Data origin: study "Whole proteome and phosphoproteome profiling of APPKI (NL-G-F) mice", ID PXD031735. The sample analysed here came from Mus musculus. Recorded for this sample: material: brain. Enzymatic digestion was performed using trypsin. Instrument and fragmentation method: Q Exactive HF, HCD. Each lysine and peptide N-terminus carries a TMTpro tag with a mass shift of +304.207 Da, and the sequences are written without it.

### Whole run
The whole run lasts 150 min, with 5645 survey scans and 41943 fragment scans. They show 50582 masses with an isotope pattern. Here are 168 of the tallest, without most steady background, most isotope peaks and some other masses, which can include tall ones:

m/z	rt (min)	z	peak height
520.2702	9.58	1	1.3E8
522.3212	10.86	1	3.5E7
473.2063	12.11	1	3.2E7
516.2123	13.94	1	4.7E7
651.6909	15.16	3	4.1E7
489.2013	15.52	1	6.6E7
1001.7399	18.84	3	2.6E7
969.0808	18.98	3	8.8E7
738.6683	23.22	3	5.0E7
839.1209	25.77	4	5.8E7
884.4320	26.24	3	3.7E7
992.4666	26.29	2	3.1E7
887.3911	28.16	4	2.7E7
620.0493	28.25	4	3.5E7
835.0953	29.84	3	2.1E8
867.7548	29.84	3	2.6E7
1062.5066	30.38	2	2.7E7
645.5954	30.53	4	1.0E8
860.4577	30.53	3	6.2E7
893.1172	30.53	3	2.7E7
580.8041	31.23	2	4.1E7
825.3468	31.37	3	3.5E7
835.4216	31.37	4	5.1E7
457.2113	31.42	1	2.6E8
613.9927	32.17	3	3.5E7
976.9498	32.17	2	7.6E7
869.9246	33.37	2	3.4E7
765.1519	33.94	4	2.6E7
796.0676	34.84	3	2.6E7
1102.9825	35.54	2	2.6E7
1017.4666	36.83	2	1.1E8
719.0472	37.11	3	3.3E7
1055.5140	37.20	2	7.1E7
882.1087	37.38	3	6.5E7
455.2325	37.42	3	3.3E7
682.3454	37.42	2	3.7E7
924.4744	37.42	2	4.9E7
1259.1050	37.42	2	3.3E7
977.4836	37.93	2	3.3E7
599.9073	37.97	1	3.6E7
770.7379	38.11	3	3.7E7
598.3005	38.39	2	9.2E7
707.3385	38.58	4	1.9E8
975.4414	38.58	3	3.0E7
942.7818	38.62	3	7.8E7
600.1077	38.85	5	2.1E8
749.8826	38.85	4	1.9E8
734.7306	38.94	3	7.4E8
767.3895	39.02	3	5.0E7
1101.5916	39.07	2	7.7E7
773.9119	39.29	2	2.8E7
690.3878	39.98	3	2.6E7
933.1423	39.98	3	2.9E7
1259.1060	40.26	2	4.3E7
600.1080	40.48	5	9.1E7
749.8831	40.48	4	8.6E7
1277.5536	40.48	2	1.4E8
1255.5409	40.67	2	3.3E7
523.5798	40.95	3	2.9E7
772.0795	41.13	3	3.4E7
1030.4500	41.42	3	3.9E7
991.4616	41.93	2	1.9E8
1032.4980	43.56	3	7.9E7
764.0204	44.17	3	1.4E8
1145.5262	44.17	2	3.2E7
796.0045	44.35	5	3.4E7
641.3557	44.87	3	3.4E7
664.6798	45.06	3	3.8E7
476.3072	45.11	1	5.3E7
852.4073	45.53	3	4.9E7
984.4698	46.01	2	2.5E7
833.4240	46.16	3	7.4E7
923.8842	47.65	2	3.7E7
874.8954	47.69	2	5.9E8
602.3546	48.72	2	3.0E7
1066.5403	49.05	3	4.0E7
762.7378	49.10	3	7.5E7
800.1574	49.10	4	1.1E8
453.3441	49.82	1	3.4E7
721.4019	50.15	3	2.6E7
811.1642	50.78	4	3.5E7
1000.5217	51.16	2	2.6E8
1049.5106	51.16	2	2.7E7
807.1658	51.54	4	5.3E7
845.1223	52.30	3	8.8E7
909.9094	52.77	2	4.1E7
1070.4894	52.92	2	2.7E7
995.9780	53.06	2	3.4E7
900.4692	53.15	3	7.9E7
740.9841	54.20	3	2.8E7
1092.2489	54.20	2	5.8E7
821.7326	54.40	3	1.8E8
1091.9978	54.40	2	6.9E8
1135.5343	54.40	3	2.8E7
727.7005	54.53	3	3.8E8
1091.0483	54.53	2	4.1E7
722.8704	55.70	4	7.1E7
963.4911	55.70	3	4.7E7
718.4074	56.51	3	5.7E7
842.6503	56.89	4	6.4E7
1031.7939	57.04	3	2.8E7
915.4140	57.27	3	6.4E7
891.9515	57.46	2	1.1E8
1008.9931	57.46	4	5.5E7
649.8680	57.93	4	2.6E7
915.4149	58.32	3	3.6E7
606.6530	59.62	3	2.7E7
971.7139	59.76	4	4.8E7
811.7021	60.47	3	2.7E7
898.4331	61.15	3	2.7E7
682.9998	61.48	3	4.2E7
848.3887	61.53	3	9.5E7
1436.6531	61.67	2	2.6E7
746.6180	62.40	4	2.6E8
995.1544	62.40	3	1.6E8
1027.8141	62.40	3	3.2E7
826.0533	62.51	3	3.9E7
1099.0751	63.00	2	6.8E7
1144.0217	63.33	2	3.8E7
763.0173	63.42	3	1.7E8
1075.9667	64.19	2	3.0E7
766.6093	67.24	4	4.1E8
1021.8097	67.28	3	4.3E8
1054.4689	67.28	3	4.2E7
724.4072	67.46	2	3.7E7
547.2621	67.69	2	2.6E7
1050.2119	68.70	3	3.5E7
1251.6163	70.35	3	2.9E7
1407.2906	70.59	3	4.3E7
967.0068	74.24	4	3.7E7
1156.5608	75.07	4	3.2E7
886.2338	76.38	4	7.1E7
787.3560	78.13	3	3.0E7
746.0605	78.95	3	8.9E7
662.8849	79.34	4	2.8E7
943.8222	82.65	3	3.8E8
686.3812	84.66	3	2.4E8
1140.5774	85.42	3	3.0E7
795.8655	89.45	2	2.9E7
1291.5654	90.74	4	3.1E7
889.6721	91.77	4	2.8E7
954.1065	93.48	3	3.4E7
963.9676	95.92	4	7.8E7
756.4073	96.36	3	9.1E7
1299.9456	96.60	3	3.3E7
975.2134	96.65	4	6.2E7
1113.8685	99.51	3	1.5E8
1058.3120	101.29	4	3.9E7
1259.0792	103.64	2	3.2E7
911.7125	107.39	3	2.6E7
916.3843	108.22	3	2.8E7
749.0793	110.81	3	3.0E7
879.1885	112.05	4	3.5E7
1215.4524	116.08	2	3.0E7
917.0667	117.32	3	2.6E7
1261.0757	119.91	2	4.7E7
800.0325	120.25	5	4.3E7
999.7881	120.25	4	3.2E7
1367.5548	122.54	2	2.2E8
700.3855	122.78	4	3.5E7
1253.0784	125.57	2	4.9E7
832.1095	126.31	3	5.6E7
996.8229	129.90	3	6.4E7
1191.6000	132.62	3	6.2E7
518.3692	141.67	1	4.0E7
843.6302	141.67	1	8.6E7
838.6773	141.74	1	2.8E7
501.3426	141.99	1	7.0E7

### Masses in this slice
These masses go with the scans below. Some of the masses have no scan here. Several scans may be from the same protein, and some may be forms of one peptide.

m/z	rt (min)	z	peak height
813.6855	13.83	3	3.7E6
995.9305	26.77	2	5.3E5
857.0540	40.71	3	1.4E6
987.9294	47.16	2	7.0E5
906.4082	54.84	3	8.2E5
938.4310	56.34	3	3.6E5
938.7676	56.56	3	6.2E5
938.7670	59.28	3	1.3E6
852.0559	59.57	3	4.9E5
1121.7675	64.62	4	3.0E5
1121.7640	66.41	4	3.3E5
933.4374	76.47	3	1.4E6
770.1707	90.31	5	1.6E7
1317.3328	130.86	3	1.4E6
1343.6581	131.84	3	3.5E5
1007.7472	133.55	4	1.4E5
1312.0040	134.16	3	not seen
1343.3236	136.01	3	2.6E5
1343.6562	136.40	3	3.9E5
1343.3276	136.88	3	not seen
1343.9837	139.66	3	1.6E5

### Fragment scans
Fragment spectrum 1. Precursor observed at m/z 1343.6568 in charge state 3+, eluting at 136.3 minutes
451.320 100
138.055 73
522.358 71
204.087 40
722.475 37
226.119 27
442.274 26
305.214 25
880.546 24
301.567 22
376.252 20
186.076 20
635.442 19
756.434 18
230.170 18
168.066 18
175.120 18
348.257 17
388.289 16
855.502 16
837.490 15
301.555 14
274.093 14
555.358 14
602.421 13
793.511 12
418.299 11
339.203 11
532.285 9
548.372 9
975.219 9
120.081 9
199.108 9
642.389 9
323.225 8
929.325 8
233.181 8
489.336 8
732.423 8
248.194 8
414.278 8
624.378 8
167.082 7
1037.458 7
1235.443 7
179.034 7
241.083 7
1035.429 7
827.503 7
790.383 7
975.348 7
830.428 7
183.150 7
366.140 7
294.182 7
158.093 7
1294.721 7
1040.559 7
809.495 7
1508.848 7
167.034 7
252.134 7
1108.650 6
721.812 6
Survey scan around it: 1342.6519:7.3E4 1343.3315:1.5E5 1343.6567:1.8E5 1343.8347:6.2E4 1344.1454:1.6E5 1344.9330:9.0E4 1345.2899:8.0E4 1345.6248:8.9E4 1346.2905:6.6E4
ID: HLSNVS(ph)STGSIDM(ox)VDS(ph)PQLATLADEVSASLAK selected as M+1, 25%; HLSNVSS(ph)TGSIDM(ox)VDS(ph)PQLATLADEVSASLAK selected as M+1, 20%; HLSNVSSTGS(ph)IDM(ox)VDS(ph)PQLATLADEVSASLAK selected as M+1, 10%; HLSNVSST(ph)GSIDM(ox)VDS(ph)PQLATLADEVSASLAK selected as M+1, 10%
Peak assignments, taking the likeliest candidate:
whole tag	305.214
int. PQL	339.203
a1	414.278
b1	442.274
y1	451.320
y2	522.358
b2	555.358
b3-H2O	624.378
y3	635.442
b3	642.389
y4	722.475
b4	756.434
y5	793.511
a5	827.503
b5-H2O	837.490
b5	855.502
y6	880.546
y8	1108.650
y10	1294.721
y12	1508.848

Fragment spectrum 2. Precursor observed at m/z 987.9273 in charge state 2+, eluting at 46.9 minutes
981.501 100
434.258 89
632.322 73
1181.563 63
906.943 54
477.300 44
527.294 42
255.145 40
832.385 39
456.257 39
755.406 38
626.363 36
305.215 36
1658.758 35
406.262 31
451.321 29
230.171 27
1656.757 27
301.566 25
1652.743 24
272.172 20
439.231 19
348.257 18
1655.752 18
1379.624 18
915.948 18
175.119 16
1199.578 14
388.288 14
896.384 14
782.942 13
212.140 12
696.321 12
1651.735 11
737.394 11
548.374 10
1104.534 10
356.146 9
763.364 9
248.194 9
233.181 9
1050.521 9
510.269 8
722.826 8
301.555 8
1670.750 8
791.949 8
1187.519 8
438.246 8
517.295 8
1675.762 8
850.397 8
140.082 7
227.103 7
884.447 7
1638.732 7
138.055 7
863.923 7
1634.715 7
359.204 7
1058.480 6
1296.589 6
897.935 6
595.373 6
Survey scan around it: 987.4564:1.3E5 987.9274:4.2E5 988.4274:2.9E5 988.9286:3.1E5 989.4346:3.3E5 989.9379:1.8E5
ID: EM(ox)DMS(ph)PEEVAPSPR, 99%
Peak assignments:
y1	175.119
int. PE	227.103
y2-NH3	255.145
y2	272.172
whole tag	305.215
int. PEE	356.146
y3	359.204
a1	406.262
b1	434.258
y4-H2O	438.246
y4-NH3	439.231
y4	456.257
y5-NH3	510.269
b2-CH4SO	517.295
y5	527.294
y6	626.363
b3-CH4SO	632.322
b3	696.321
y7-H2O	737.394
y7	755.406
b4-CH4SO	763.364
y8	884.447
b5-H3PO4	896.384
y9	981.501
y10-H3PO4	1050.521
y11-H3PO4	1181.563
y12-H3PO4	1296.589

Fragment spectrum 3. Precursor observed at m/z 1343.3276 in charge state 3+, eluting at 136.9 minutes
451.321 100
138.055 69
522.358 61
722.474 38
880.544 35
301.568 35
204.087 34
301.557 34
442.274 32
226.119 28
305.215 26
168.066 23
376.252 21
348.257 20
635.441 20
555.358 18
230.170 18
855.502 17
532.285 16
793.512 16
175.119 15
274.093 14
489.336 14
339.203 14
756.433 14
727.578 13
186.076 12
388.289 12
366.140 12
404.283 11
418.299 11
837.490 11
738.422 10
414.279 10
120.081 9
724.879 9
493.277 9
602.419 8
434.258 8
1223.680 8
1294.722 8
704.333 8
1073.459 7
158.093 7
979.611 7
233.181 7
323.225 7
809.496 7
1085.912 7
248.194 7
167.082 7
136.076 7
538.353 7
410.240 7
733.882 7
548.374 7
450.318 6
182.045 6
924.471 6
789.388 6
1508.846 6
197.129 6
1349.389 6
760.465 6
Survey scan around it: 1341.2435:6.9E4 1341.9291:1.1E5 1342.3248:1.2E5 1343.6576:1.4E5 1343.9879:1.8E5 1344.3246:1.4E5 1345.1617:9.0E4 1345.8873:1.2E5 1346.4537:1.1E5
ID: HLSNVS(ph)STGSIDM(ox)VDS(ph)PQLATLADEVSASLAK, 25%; HLSNVSS(ph)TGSIDM(ox)VDS(ph)PQLATLADEVSASLAK, 20%; HLSNVSSTGS(ph)IDM(ox)VDS(ph)PQLATLADEVSASLAK, 15%; HLSNVSST(ph)GSIDM(ox)VDS(ph)PQLATLADEVSASLAK, 10%
Peak assignments, taking the likeliest candidate:
whole tag	305.215
int. PQL	339.203
int. PQLA	410.240
a1	414.279
b1	442.274
y1	451.321
y2	522.358
b2	555.358
y3	635.441
y4	722.474
b4-H2O	738.422
b4	756.433
y5	793.512
b5-H2O	837.490
b5	855.502
y6	880.544
y7	979.611
y9	1223.680
y10	1294.722
y12	1508.846

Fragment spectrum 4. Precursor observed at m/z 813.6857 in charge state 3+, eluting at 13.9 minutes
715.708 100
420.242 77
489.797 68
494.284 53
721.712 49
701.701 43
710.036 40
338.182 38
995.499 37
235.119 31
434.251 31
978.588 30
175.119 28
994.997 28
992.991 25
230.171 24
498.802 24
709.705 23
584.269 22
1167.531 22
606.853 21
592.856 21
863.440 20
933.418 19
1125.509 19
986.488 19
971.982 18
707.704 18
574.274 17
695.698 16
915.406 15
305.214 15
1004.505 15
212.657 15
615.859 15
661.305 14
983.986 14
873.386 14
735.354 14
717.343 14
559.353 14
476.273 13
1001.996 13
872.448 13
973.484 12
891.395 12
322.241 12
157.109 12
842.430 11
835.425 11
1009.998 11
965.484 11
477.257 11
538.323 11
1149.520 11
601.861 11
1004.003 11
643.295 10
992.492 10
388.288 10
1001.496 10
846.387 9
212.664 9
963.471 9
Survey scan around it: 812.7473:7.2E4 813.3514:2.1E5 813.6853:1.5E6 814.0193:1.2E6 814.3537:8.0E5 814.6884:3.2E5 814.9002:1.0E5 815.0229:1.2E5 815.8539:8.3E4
ID: unknown

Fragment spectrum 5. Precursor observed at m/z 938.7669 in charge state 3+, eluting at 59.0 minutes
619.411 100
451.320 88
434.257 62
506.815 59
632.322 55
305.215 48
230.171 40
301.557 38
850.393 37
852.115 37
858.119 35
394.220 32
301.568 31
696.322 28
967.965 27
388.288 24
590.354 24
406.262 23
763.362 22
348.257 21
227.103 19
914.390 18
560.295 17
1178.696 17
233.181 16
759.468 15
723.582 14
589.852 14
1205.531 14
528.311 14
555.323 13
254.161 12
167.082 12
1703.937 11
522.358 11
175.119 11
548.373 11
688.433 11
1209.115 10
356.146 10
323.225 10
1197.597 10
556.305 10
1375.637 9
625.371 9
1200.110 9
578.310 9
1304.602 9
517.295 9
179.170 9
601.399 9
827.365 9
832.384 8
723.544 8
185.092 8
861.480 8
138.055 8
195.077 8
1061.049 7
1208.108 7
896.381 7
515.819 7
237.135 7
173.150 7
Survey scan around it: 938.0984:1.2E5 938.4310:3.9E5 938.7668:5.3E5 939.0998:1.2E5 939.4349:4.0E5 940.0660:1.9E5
ID: EM(ox)DMSPEEVAPS(ph)PRAS(ph)PAK selected as M+1, 70%; EM(ox)DMS(ph)PEEVAPSPRAS(ph)PAK selected as M+1, 25%
Peak assignments, taking the likeliest candidate:
whole tag	305.215
int. PEE	356.146
a1	406.262
b1	434.257
y1	451.320
y7-H3PO4++	506.815
b2-CH4SO	517.295
y2	522.358
y3-H2O	601.399
y3	619.411
b3-CH4SO	632.322
y4-H3PO4	688.433
b3	696.322
y5-H3PO4	759.468
b4-CH4SO	763.362
b4	827.365
b5-CH4SO	850.393
b5-H2O	896.381
b5	914.390
b8-CH4SO	1205.531
b9-CH4SO	1304.602
b10-CH4SO	1375.637

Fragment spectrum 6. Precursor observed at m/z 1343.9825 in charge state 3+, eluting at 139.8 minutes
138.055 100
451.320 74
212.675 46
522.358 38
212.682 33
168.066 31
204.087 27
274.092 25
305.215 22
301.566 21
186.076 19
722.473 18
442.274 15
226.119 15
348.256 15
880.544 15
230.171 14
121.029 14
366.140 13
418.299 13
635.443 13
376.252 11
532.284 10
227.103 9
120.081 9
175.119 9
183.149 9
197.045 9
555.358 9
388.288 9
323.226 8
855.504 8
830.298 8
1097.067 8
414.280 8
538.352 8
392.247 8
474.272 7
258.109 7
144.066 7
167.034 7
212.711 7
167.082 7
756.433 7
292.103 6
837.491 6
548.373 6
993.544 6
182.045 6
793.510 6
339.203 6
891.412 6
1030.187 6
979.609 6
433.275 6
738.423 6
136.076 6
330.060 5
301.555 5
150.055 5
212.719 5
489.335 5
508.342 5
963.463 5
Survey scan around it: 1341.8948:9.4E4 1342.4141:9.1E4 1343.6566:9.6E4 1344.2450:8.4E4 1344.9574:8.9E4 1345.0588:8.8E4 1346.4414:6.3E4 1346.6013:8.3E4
ID: HLSNVS(ph)STGSIDM(ox)VDS(ph)PQLATLADEVSASLAK selected as M+2, 20%; HLSNVSS(ph)TGSIDM(ox)VDS(ph)PQLATLADEVSASLAK selected as M+2, 15%; HLSNVSSTGSIDM(ox)VDS(ph)PQ(deam)LAT(ph)LADEVSASLAK selected as M+1, 10%; HLSNVSSTGS(ph)IDM(ox)VDS(ph)PQLATLADEVSASLAK selected as M+2, 10%
Peak assignments, taking the likeliest candidate:
whole tag	305.215
int. PQL	339.203
a1	414.280
b1	442.274
y1	451.320
y2	522.358
b2	555.358
y3	635.443
y4	722.473
b4-H2O	738.423
b4	756.433
y5	793.510
b5-H2O	837.491
b5	855.504
y6	880.544
y7	979.609

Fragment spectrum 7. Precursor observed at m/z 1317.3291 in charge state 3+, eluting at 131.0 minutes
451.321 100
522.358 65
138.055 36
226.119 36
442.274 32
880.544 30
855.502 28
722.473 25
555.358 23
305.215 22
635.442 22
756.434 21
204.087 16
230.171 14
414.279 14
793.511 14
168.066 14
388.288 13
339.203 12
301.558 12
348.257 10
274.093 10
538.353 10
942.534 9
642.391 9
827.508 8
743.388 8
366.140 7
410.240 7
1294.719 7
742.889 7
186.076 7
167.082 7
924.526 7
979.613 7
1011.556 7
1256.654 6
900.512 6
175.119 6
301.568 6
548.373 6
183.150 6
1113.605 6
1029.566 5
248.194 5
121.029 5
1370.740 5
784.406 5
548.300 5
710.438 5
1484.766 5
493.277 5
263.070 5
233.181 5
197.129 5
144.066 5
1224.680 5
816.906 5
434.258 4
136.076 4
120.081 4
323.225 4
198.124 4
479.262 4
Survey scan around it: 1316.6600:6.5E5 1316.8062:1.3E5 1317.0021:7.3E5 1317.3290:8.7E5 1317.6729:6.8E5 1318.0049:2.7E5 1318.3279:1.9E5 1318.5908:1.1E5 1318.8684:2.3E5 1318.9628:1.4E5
ID: HLSNVSSTGS(ph)IDM(ox)VDSPQLATLADEVSASLAK selected as M+2, 45%; HLSNVSST(ph)GSIDM(ox)VDSPQLATLADEVSASLAK selected as M+2, 25%; HLSNVSSTGSIDM(ox)VDS(ph)PQ(deam)LATLADEVSASLAK selected as M+1, 10%; HLSNVSSTGSIDM(ox)VDS(ph)PQLATLADEVSASLAK selected as M+2, 10%
Peak assignments, taking the likeliest candidate:
int. PQ-CO	198.124
int. PQ	226.119
int. DM(ox)	263.070
whole tag	305.215
int. PQL	339.203
int. PQLA	410.240
a1	414.279
b1	442.274
y1	451.321
y2	522.358
b2	555.358
y3	635.442
b3	642.391
y4	722.473
b12-H3PO4++	742.889
b12-H3PO4++ M+1	743.388
b4	756.434
y5	793.511
a5	827.508
b5	855.502
y6	880.544
b6-H2O	924.526
b6	942.534
y7	979.613
b7-H2O	1011.556
b7	1029.566
b10-H3PO4	1256.654
y10	1294.719
b12-H3PO4	1484.766

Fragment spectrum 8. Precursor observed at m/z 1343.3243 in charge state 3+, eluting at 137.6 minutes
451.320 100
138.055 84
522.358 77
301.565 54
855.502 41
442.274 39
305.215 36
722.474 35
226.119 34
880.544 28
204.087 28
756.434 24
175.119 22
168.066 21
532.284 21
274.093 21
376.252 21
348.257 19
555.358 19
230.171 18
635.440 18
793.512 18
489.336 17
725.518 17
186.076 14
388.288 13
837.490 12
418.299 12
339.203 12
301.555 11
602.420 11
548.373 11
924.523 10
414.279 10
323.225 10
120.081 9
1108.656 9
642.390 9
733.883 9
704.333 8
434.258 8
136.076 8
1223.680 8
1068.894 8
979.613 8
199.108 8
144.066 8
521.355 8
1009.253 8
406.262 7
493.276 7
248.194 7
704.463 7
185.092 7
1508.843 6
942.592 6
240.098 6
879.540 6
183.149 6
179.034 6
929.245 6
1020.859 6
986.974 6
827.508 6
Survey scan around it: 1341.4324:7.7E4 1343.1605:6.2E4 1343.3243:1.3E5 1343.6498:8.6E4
ID: HLSNVSS(ph)TGSIDM(ox)VDS(ph)PQLATLADEVSASLAK, 25%; HLSNVS(ph)STGSIDM(ox)VDS(ph)PQLATLADEVSASLAK, 15%; HLSNVSSTGS(ph)IDM(ox)VDS(ph)PQLATLADEVSASLAK, 15%; HLSNVSST(ph)GSIDM(ox)VDS(ph)PQLATLADEVSASLAK, 15%
Peak assignments, taking the likeliest candidate:
int. PQ	226.119
whole tag	305.215
int. PQL	339.203
a1	414.279
b1	442.274
y1	451.320
y2	522.358
b2	555.358
y3	635.440
b3	642.390
y4-H2O	704.463
y4	722.474
b4	756.434
y5	793.512
a5	827.508
b5-H2O	837.490
b5	855.502
y6	880.544
b6-H2O	924.523
y7	979.613
y8	1108.656
y9	1223.680
y12	1508.843

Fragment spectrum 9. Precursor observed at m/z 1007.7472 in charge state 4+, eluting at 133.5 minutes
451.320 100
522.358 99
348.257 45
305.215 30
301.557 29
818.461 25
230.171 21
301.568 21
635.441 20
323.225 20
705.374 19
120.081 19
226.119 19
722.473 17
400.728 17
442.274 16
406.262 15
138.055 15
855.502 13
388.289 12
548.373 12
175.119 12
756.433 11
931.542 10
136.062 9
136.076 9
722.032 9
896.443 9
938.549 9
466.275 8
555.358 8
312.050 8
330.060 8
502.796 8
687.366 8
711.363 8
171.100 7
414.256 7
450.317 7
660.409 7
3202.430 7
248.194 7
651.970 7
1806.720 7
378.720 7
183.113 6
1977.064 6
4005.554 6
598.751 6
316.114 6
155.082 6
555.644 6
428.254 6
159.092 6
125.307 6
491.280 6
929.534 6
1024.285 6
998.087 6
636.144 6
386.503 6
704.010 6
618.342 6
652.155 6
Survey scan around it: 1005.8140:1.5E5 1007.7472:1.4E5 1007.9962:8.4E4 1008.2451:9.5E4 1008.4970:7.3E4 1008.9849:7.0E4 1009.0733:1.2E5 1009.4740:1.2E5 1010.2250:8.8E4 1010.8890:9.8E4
ID: HLSNVSSTGS(ph)IDM(ox)VDS(ph)PQLATLADEVSASLAK, 10%; HLSNVSS(ph)TGSIDM(ox)VDS(ph)PQLATLADEVSASLAK, 10%; HLSNVSSTGSIDM(ox)VDS(ph)PQLAT(ph)LADEVSASLAK, 10%; HLSNVSSTGSIDM(ox)VDS(ph)PQLATLADEVS(ph)ASLAK, 10%
Peak assignments, taking the likeliest candidate:
whole tag	305.215
int. ADE	316.114
b4++	378.720
b5++	428.254
b1	442.274
y1	451.320
y2	522.358
b2	555.358
y3	635.441
y4	722.473
b4	756.433
b5	855.502

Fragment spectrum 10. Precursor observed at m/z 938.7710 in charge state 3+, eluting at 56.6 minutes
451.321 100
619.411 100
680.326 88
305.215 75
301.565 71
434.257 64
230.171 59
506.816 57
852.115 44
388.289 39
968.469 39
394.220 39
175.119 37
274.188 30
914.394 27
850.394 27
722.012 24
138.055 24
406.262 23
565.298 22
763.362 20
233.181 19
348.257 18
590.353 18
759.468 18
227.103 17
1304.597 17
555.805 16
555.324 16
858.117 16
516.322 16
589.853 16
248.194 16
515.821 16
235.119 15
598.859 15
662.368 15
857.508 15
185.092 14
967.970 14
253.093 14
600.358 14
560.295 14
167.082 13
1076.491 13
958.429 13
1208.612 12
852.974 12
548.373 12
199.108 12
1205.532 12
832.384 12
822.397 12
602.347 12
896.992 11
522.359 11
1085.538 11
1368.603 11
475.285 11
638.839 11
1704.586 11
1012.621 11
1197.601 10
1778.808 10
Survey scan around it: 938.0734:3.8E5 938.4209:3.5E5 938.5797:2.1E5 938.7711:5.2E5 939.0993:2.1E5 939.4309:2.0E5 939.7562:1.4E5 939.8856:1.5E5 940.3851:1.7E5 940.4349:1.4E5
ID: EMDM(ox)SPEEVAPS(ph)PRAS(ph)PAK selected as M+1, 99%
Peak assignments:
whole tag	305.215
a1	406.262
b1	434.257
y1	451.321
y7-H3PO4++	506.816
y2	522.359
y7++	555.805
b2	565.298
y3	619.411
y9-H3PO4++	638.839
b3	680.326
y5-H3PO4	759.468
b4-CH4SO	763.362
b5-CH4SO	850.394
b5	914.394
y7-H3PO4	1012.621
b7-CH4SO	1076.491
b8-CH4SO	1205.532
b9-CH4SO	1304.597
b9	1368.603

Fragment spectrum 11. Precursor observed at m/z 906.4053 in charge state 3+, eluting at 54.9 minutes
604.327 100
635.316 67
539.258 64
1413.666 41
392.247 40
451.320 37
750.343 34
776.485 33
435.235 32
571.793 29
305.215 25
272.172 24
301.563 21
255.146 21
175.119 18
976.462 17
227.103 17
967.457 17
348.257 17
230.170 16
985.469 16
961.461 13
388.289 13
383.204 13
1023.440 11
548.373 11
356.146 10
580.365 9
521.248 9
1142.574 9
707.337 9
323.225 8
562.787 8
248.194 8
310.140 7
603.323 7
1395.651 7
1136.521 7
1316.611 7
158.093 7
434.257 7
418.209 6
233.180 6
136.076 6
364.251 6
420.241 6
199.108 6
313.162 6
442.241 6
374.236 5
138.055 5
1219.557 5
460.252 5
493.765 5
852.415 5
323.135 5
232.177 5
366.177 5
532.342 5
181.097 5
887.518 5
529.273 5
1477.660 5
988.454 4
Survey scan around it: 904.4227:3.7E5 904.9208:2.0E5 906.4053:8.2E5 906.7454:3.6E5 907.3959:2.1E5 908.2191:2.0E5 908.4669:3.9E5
ID: SPDPERSS(ph)PPM(ox)LSADDAEYPR, 80%; SPDPERS(ph)SPPM(ox)LSADDAEYPR, 15%
Peak assignments, taking the likeliest candidate:
Imm-Y	136.076
y1-NH3	158.093
y1	175.119
int. PE-CO	199.108
int. PE	227.103
y2-NH3	255.146
y2	272.172
whole tag	305.215
int. PDP	310.140
a1	364.251
int. PER	383.204
b1	392.247
y3-NH3	418.209
y3	435.235
b6++	493.765
b8-H3PO4++	571.793
b3	604.327
y5	635.316
y6	750.343
y9	1023.440
y10	1136.521
b8-H3PO4	1142.574
y11-CH4SO	1219.557
y12-CH4SO	1316.611
y13-CH4SO	1413.666
y13	1477.660

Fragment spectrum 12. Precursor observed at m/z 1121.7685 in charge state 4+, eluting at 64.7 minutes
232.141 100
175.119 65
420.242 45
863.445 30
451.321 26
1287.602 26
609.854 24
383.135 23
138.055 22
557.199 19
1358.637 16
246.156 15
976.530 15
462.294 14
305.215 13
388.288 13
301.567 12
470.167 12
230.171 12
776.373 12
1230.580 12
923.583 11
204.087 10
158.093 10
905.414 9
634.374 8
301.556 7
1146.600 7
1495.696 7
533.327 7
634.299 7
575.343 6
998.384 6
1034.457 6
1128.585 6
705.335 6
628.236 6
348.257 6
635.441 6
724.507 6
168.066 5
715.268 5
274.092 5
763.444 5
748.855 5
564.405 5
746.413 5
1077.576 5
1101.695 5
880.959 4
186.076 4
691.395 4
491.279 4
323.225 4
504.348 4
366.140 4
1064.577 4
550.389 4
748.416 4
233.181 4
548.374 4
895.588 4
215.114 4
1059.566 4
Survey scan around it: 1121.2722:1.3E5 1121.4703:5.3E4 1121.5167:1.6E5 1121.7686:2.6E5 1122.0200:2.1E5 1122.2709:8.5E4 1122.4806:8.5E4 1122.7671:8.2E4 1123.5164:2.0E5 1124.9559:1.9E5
ID: DAKPES(ph)PSEGNGVNSSENQNQEHAGPVEEAAGAMEAR selected as M+2, 45%; DAKPES(ph)PSEGN(deam)GVNSSENQNQEHAGPVEEAAGAMEAR selected as M+1, 35%
Peak assignments, taking the likeliest candidate:
y1-NH3	158.093
y1	175.119
y2	246.156
whole tag	305.215
b1	420.242
b3++	462.294
b2	491.279
b5++	575.343
b6-H3PO4++	609.854
y6	634.299
y7	705.335
y8	776.373
a3	895.588
y9	905.414
b3	923.583
y10	1034.457
y12	1230.580
y13	1287.602
y14	1358.637
y15	1495.696

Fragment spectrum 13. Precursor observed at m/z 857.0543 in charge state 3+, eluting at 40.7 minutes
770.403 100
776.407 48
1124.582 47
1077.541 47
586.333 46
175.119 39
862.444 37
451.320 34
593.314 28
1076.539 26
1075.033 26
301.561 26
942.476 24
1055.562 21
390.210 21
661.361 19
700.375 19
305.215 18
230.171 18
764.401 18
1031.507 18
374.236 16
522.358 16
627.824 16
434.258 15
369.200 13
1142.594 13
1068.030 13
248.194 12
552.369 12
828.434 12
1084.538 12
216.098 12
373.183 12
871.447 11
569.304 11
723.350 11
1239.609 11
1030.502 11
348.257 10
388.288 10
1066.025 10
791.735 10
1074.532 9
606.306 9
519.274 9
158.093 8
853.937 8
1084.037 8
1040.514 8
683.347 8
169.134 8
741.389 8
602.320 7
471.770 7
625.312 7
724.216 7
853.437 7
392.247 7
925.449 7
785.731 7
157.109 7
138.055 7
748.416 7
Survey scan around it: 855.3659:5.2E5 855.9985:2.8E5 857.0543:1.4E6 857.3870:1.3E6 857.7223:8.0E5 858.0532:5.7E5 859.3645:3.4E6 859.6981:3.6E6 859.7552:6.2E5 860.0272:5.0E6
ID: S(ph)M(ox)ESLRQDS(ph)LNQNPVSQR, 75%; SM(ox)ES(ph)LRQDS(ph)LNQNPVSQR, 25%
Peak assignments, taking the likeliest candidate:
y1-H2O	157.109
y1-NH3	158.093
y1	175.119
whole tag	305.215
y3-NH3	373.183
y3	390.210
y9-H2O++	519.274
y5-NH3	569.304
y5	586.333
b8-H3PO4++	625.312
y6-NH3	683.347
y6	700.375
y7	828.434
y15-H3PO4++	862.444
y8-NH3	925.449
y8	942.476
b6-CH4SO	1040.514
y9	1055.562
y10-H3PO4	1124.582
y11-H3PO4	1239.609

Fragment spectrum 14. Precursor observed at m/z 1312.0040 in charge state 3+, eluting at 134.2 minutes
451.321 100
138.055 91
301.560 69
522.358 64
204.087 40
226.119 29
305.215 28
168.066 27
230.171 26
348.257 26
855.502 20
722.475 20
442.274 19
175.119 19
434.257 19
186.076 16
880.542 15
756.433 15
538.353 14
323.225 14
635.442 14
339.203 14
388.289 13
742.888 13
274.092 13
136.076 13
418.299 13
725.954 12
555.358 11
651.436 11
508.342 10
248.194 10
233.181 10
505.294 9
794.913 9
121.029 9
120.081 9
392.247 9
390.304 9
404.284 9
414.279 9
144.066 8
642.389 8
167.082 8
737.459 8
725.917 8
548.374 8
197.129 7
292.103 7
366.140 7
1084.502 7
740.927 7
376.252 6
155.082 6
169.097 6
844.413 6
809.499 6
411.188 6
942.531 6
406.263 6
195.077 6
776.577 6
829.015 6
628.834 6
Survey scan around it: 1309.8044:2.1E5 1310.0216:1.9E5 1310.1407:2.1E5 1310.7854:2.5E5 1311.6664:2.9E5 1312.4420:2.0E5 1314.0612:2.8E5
ID: HLSNVSS(ph)TGSIDMVDSPQLATLADEVSASLAK selected as M+2, 35%; HLSNVSSTGS(ph)IDMVDSPQLATLADEVSASLAK selected as M+2, 25%; HLSNVSST(ph)GSIDMVDSPQLATLADEVSASLAK selected as M+2, 25%
Peak assignments, taking the likeliest candidate:
whole tag	305.215
int. PQL	339.203
a1	414.279
b1	442.274
y1	451.321
y2	522.358
b2	555.358
b10-H3PO4++	628.834
y3	635.442
b3	642.389
y4	722.475
b12-H3PO4++	742.888
b4	756.433
b5	855.502
y6	880.542
b6	942.531

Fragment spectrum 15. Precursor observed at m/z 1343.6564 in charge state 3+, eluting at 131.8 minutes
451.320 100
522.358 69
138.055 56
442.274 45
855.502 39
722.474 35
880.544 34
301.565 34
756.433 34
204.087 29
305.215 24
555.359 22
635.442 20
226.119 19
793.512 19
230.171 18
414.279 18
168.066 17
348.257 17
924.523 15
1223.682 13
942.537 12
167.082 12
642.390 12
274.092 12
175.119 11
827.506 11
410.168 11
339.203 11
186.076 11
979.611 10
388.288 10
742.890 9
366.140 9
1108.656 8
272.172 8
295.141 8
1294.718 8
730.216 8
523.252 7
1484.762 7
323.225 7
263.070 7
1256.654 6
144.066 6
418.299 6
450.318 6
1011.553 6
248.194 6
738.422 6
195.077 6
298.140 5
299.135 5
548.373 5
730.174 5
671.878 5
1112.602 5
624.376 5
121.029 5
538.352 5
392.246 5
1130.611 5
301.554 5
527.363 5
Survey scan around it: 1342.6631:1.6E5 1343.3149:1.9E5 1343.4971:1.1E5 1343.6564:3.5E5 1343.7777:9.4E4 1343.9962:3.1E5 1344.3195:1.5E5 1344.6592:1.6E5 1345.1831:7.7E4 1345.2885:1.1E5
ID: HLSNVSSTGS(ph)IDM(ox)VDS(ph)PQLATLADEVSASLAK selected as M+1, 75%; HLSNVSSTGS(ph)IDM(ox)VDSPQLAT(ph)LADEVSASLAK selected as M+1, 10%; HLSNVSST(ph)GSIDM(ox)VDS(ph)PQLATLADEVSASLAK selected as M+1, 5%; HLSNVSS(ph)TGSIDM(ox)VDS(ph)PQLATLADEVSASLAK selected as M+1, 5%
Peak assignments, taking the likeliest candidate:
int. PQ	226.119
int. DM(ox)	263.070
whole tag	305.215
int. PQL	339.203
a1	414.279
b1	442.274
y1	451.320
y2	522.358
a2	527.363
b2	555.359
b3-H2O	624.376
y3	635.442
b3	642.390
y4	722.474
b4-H2O	738.422
b12-H3PO4++	742.890
b4	756.433
y5	793.512
a5	827.506
b5	855.502
y6	880.544
b6-H2O	924.523
b6	942.537
y7	979.611
b7-H2O	1011.553
y8	1108.656
b8-H2O	1112.602
b8	1130.611
y9	1223.682
b10-H3PO4	1256.654
y10	1294.718
b12-H3PO4	1484.762

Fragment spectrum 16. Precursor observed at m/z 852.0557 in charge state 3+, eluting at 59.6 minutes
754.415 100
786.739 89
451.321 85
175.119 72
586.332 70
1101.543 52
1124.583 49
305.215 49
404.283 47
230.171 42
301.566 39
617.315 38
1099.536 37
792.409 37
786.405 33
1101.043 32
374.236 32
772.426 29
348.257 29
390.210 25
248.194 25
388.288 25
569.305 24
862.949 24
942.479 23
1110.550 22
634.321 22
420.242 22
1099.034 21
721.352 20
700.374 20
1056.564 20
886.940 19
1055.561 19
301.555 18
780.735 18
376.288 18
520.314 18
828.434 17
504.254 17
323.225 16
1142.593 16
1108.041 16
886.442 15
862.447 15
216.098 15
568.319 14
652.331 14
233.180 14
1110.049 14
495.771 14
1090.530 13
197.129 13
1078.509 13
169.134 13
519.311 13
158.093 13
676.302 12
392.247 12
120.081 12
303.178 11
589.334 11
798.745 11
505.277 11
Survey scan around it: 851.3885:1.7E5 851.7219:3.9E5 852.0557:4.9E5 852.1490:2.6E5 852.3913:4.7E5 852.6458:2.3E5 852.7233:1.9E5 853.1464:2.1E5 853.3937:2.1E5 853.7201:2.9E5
ID: SMES(ph)LRQDS(ph)LNQNPVSQR selected as M+1, 85%; S(ph)MESLRQDS(ph)LNQNPVSQR selected as M+1, 15%
Peak assignments, taking the likeliest candidate:
y1-NH3	158.093
y1	175.119
y2	303.178
whole tag	305.215
y3	390.210
b1	392.247
b6-H3PO4++	495.771
b2-H2O	505.277
y5-H2O	568.319
y5-NH3	569.305
y5	586.332
b8-H3PO4++	617.315
b3-H2O	634.321
b3	652.331
y6	700.374
b4-H3PO4	721.352
y7	828.434
y8	942.479
y9	1055.561
y9 M+1	1056.564
y10-H3PO4	1124.583

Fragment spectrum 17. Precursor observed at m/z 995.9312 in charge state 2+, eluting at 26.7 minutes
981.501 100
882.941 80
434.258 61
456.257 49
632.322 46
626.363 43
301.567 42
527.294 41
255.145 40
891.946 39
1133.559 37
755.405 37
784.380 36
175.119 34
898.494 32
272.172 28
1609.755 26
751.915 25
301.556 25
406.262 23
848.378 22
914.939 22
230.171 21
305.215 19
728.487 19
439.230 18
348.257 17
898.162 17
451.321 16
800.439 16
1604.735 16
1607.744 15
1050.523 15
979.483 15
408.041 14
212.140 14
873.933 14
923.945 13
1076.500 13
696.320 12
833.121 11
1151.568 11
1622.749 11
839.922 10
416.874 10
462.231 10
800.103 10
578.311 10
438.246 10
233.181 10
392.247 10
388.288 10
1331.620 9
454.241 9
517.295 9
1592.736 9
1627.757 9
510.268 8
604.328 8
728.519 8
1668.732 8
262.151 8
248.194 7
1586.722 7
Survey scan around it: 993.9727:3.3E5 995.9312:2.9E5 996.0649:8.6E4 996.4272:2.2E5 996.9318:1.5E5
Compared with scan 2, the neutral mass is about 16.01 Da heavier. Recurring here: scan 2's b3, y1, y2, y4, y5, y6, y7 and y9.
ID: EM(ox)DM(ox)S(ph)PEEVAPSPR, 99%
Peak assignments:
y1	175.119
y2-NH3	255.145
y2	272.172
whole tag	305.215
a1	406.262
b1	434.258
y4-H2O	438.246
y4-NH3	439.230
y4	456.257
y5-NH3	510.268
b2-CH4SO	517.295
y5	527.294
y6	626.363
b3-CH4SO	632.322
b3	696.320
y7	755.405
y9	981.501
y10-H3PO4	1050.523

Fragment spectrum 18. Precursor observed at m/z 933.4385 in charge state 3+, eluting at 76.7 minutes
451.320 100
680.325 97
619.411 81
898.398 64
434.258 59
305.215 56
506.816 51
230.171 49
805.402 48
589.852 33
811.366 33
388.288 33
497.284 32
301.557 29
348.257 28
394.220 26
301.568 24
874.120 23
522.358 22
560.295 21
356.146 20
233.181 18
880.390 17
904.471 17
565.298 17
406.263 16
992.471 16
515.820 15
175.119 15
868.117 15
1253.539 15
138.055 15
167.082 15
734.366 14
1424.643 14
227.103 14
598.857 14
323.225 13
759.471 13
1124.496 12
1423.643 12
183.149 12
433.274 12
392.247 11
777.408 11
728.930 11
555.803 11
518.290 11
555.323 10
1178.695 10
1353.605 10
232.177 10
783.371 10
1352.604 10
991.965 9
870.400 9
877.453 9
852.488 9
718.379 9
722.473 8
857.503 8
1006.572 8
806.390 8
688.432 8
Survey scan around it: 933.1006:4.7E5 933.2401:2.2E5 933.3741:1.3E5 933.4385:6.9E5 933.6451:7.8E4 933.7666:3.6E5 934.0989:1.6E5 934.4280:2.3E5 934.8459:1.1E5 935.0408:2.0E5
ID: EMDMSPEEVAPS(ph)PRAS(ph)PAK selected as M+1, 99%
Peak assignments:
int. PE	227.103
whole tag	305.215
int. PEE	356.146
a1	406.263
b1	434.258
y1	451.320
y7-H3PO4++	506.816
y2	522.358
y7++	555.803
b2	565.298
y3	619.411
b3	680.325
y4-H3PO4	688.432
y5-H3PO4	759.471
a4	783.371
b4	811.366
a5	870.400
b5-H2O	880.390
b5	898.398
b7	1124.496
b8	1253.539
b9	1352.604
b9 M+1	1353.605
b10	1423.643
b10 M+1	1424.643

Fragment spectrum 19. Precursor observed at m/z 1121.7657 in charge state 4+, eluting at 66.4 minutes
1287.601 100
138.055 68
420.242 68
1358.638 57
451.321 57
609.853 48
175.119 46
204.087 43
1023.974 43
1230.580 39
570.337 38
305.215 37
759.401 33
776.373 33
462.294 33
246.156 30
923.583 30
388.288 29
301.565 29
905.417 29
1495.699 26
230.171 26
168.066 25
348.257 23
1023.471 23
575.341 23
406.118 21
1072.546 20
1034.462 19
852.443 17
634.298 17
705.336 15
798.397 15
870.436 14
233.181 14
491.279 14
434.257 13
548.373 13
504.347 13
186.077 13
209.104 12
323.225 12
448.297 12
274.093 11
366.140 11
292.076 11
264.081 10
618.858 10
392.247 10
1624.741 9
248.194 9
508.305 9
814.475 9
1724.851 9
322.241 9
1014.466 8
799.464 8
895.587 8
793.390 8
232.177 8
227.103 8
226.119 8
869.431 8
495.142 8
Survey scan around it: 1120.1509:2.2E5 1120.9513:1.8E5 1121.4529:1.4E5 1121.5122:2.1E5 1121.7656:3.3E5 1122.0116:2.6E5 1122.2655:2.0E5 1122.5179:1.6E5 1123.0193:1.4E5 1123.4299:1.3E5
ID: DAKPESPS(ph)EGN(deam)GVNSSENQNQEHAGPVEEAAGAMEAR selected as M+1, 50%; DAKPES(ph)PSEGNGVNSSENQNQEHAGPVEEAAGAMEAR selected as M+2, 30%
Peak assignments, taking the likeliest candidate:
y1	175.119
int. HA	209.104
int. AGP	226.119
int. PE	227.103
y2	246.156
whole tag	305.215
a1	392.247
b1	420.242
b3++	462.294
b2	491.279
int. AK	504.347
b5++	575.341
b6-H2O++	609.853
b6++	618.858
y6	634.298
y7	705.336
y8	776.373
b11-H3PO4++	852.443
a3	895.587
y9	905.417
b3	923.583
y10	1034.462
y12	1230.580
y13	1287.601
y14	1358.638
y15	1495.699
y16	1624.741

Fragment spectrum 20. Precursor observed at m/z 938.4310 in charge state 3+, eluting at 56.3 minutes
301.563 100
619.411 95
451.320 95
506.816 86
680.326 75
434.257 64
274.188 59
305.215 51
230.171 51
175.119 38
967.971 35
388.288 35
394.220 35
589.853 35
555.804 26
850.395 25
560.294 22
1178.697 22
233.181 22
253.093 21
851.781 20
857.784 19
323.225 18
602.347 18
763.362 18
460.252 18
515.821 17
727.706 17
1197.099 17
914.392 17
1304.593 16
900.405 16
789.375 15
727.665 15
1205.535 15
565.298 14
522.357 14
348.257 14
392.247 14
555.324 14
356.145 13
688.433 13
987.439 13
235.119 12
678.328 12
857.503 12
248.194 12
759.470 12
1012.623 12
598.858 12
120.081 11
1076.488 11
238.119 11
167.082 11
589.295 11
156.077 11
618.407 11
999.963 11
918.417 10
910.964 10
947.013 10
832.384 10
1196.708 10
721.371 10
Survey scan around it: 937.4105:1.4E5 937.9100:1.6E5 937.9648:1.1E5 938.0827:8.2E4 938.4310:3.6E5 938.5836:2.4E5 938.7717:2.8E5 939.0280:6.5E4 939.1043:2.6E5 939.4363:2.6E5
ID: EMDM(ox)S(ph)PEEVAPSPRAS(ph)PAK, 85%; EMDM(ox)SPEEVAPS(ph)PRAS(ph)PAK, 15%
Peak assignments, taking the likeliest candidate:
whole tag	305.215
int. PEE	356.145
b1	434.257
y1	451.320
y7-H3PO4++	506.816
y2	522.357
y7++	555.804
b2	565.298
y9-H3PO4++	598.858
y3	619.411
b3	680.326
y4-H3PO4	688.433
y5-H3PO4	759.470
b4-CH4SO	763.362
y7-H3PO4	1012.623
y9-H3PO4	1196.708

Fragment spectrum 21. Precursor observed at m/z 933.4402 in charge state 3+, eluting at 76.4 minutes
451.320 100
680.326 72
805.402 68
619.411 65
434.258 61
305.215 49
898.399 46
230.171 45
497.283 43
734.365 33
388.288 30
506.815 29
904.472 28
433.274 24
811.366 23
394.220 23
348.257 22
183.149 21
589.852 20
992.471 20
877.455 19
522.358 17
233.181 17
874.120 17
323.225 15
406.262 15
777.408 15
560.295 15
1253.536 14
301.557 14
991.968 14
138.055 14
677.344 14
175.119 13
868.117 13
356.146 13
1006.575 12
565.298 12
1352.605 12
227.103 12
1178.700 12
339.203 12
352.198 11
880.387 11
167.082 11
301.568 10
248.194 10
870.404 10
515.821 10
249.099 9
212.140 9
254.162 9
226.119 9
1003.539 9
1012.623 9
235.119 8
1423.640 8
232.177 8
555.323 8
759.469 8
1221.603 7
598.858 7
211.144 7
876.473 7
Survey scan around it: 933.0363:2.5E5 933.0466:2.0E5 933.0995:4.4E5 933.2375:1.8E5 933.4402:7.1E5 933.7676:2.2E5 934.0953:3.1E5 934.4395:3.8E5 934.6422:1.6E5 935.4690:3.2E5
ID: EMDMSPEEVAPS(ph)PRAS(ph)PAK selected as M+1, 99%
Peak assignments:
whole tag	305.215
int. PEE	356.146
a1	406.262
b1	434.258
y1	451.320
y7-H3PO4++	506.815
y2	522.358
b2	565.298
y3	619.411
b3	680.326
y5-H3PO4	759.469
b4	811.366
a5	870.404
b5-H2O	880.387
b5	898.399
y7-H3PO4	1012.623
b8	1253.536
b9	1352.605
b10	1423.640

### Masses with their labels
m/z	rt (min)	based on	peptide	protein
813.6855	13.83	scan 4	unknown	-
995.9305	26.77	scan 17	EM(ox)DM(ox)S(ph)PEEVAPSPR	Trim32
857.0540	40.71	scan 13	S(ph)M(ox)ESLRQDS(ph)LNQNPVSQR (site uncertain)	Grin2a
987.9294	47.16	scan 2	EM(ox)DMS(ph)PEEVAPSPR	Trim32
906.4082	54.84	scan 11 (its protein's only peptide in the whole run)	SPDPERSS(ph)PPM(ox)LSADDAEYPR (site uncertain)	Srcin1 (rests on one peptide)
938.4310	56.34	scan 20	EMDM(ox)S(ph)PEEVAPSPRAS(ph)PAK (site uncertain)	Trim32
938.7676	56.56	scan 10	EMDM(ox)SPEEVAPS(ph)PRAS(ph)PAK selected as M+1	Trim32
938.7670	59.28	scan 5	EM(ox)DMSPEEVAPS(ph)PRAS(ph)PAK selected as M+1 (site uncertain)	Trim32
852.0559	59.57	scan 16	SMES(ph)LRQDS(ph)LNQNPVSQR selected as M+1 (site uncertain)	Grin2a
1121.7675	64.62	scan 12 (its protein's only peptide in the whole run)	DAKPES(ph)PSEGNGVNSSENQNQEHAGPVEEAAGAMEAR selected as M+2 (only a guess)	Hecw1, if the peptide is right (rests on one peptide)
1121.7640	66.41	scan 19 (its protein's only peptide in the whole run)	DAKPESPS(ph)EGN(deam)GVNSSENQNQEHAGPVEEAAGAMEAR selected as M+1 (only a guess)	Hecw1, if the peptide is right (rests on one peptide)
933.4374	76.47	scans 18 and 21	EMDMSPEEVAPS(ph)PRAS(ph)PAK selected as M+1	Trim32
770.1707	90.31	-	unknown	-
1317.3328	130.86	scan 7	HLSNVSSTGS(ph)IDM(ox)VDSPQLATLADEVSASLAK selected as M+2 (modification uncertain)	Mapt
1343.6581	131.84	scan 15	HLSNVSSTGS(ph)IDM(ox)VDS(ph)PQLATLADEVSASLAK selected as M+1 (site uncertain)	Mapt
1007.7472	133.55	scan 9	HLSNVSSTGS(ph)IDM(ox)VDS(ph)PQLATLADEVSASLAK (only a guess)	Mapt, if the peptide is right
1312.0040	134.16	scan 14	HLSNVSS(ph)TGSIDMVDSPQLATLADEVSASLAK selected as M+2 (site uncertain)	Mapt
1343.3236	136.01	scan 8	HLSNVSS(ph)TGSIDM(ox)VDS(ph)PQLATLADEVSASLAK (only a guess)	Mapt, if the peptide is right
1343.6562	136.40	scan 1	HLSNVS(ph)STGSIDM(ox)VDS(ph)PQLATLADEVSASLAK selected as M+1 (only a guess)	Mapt, if the peptide is right
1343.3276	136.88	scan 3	HLSNVS(ph)STGSIDM(ox)VDS(ph)PQLATLADEVSASLAK (only a guess)	Mapt, if the peptide is right
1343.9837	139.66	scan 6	HLSNVS(ph)STGSIDM(ox)VDS(ph)PQLATLADEVSASLAK selected as M+2 (only a guess)	Mapt, if the peptide is right

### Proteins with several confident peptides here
- Scans 2, 5, 10, 17, 18, 20 and 21: 2 peptides of E3 ubiquitin-protein ligase TRIM32 (Trim32, Q8CH72). These scans cover residues 326-344 of its 655 residues.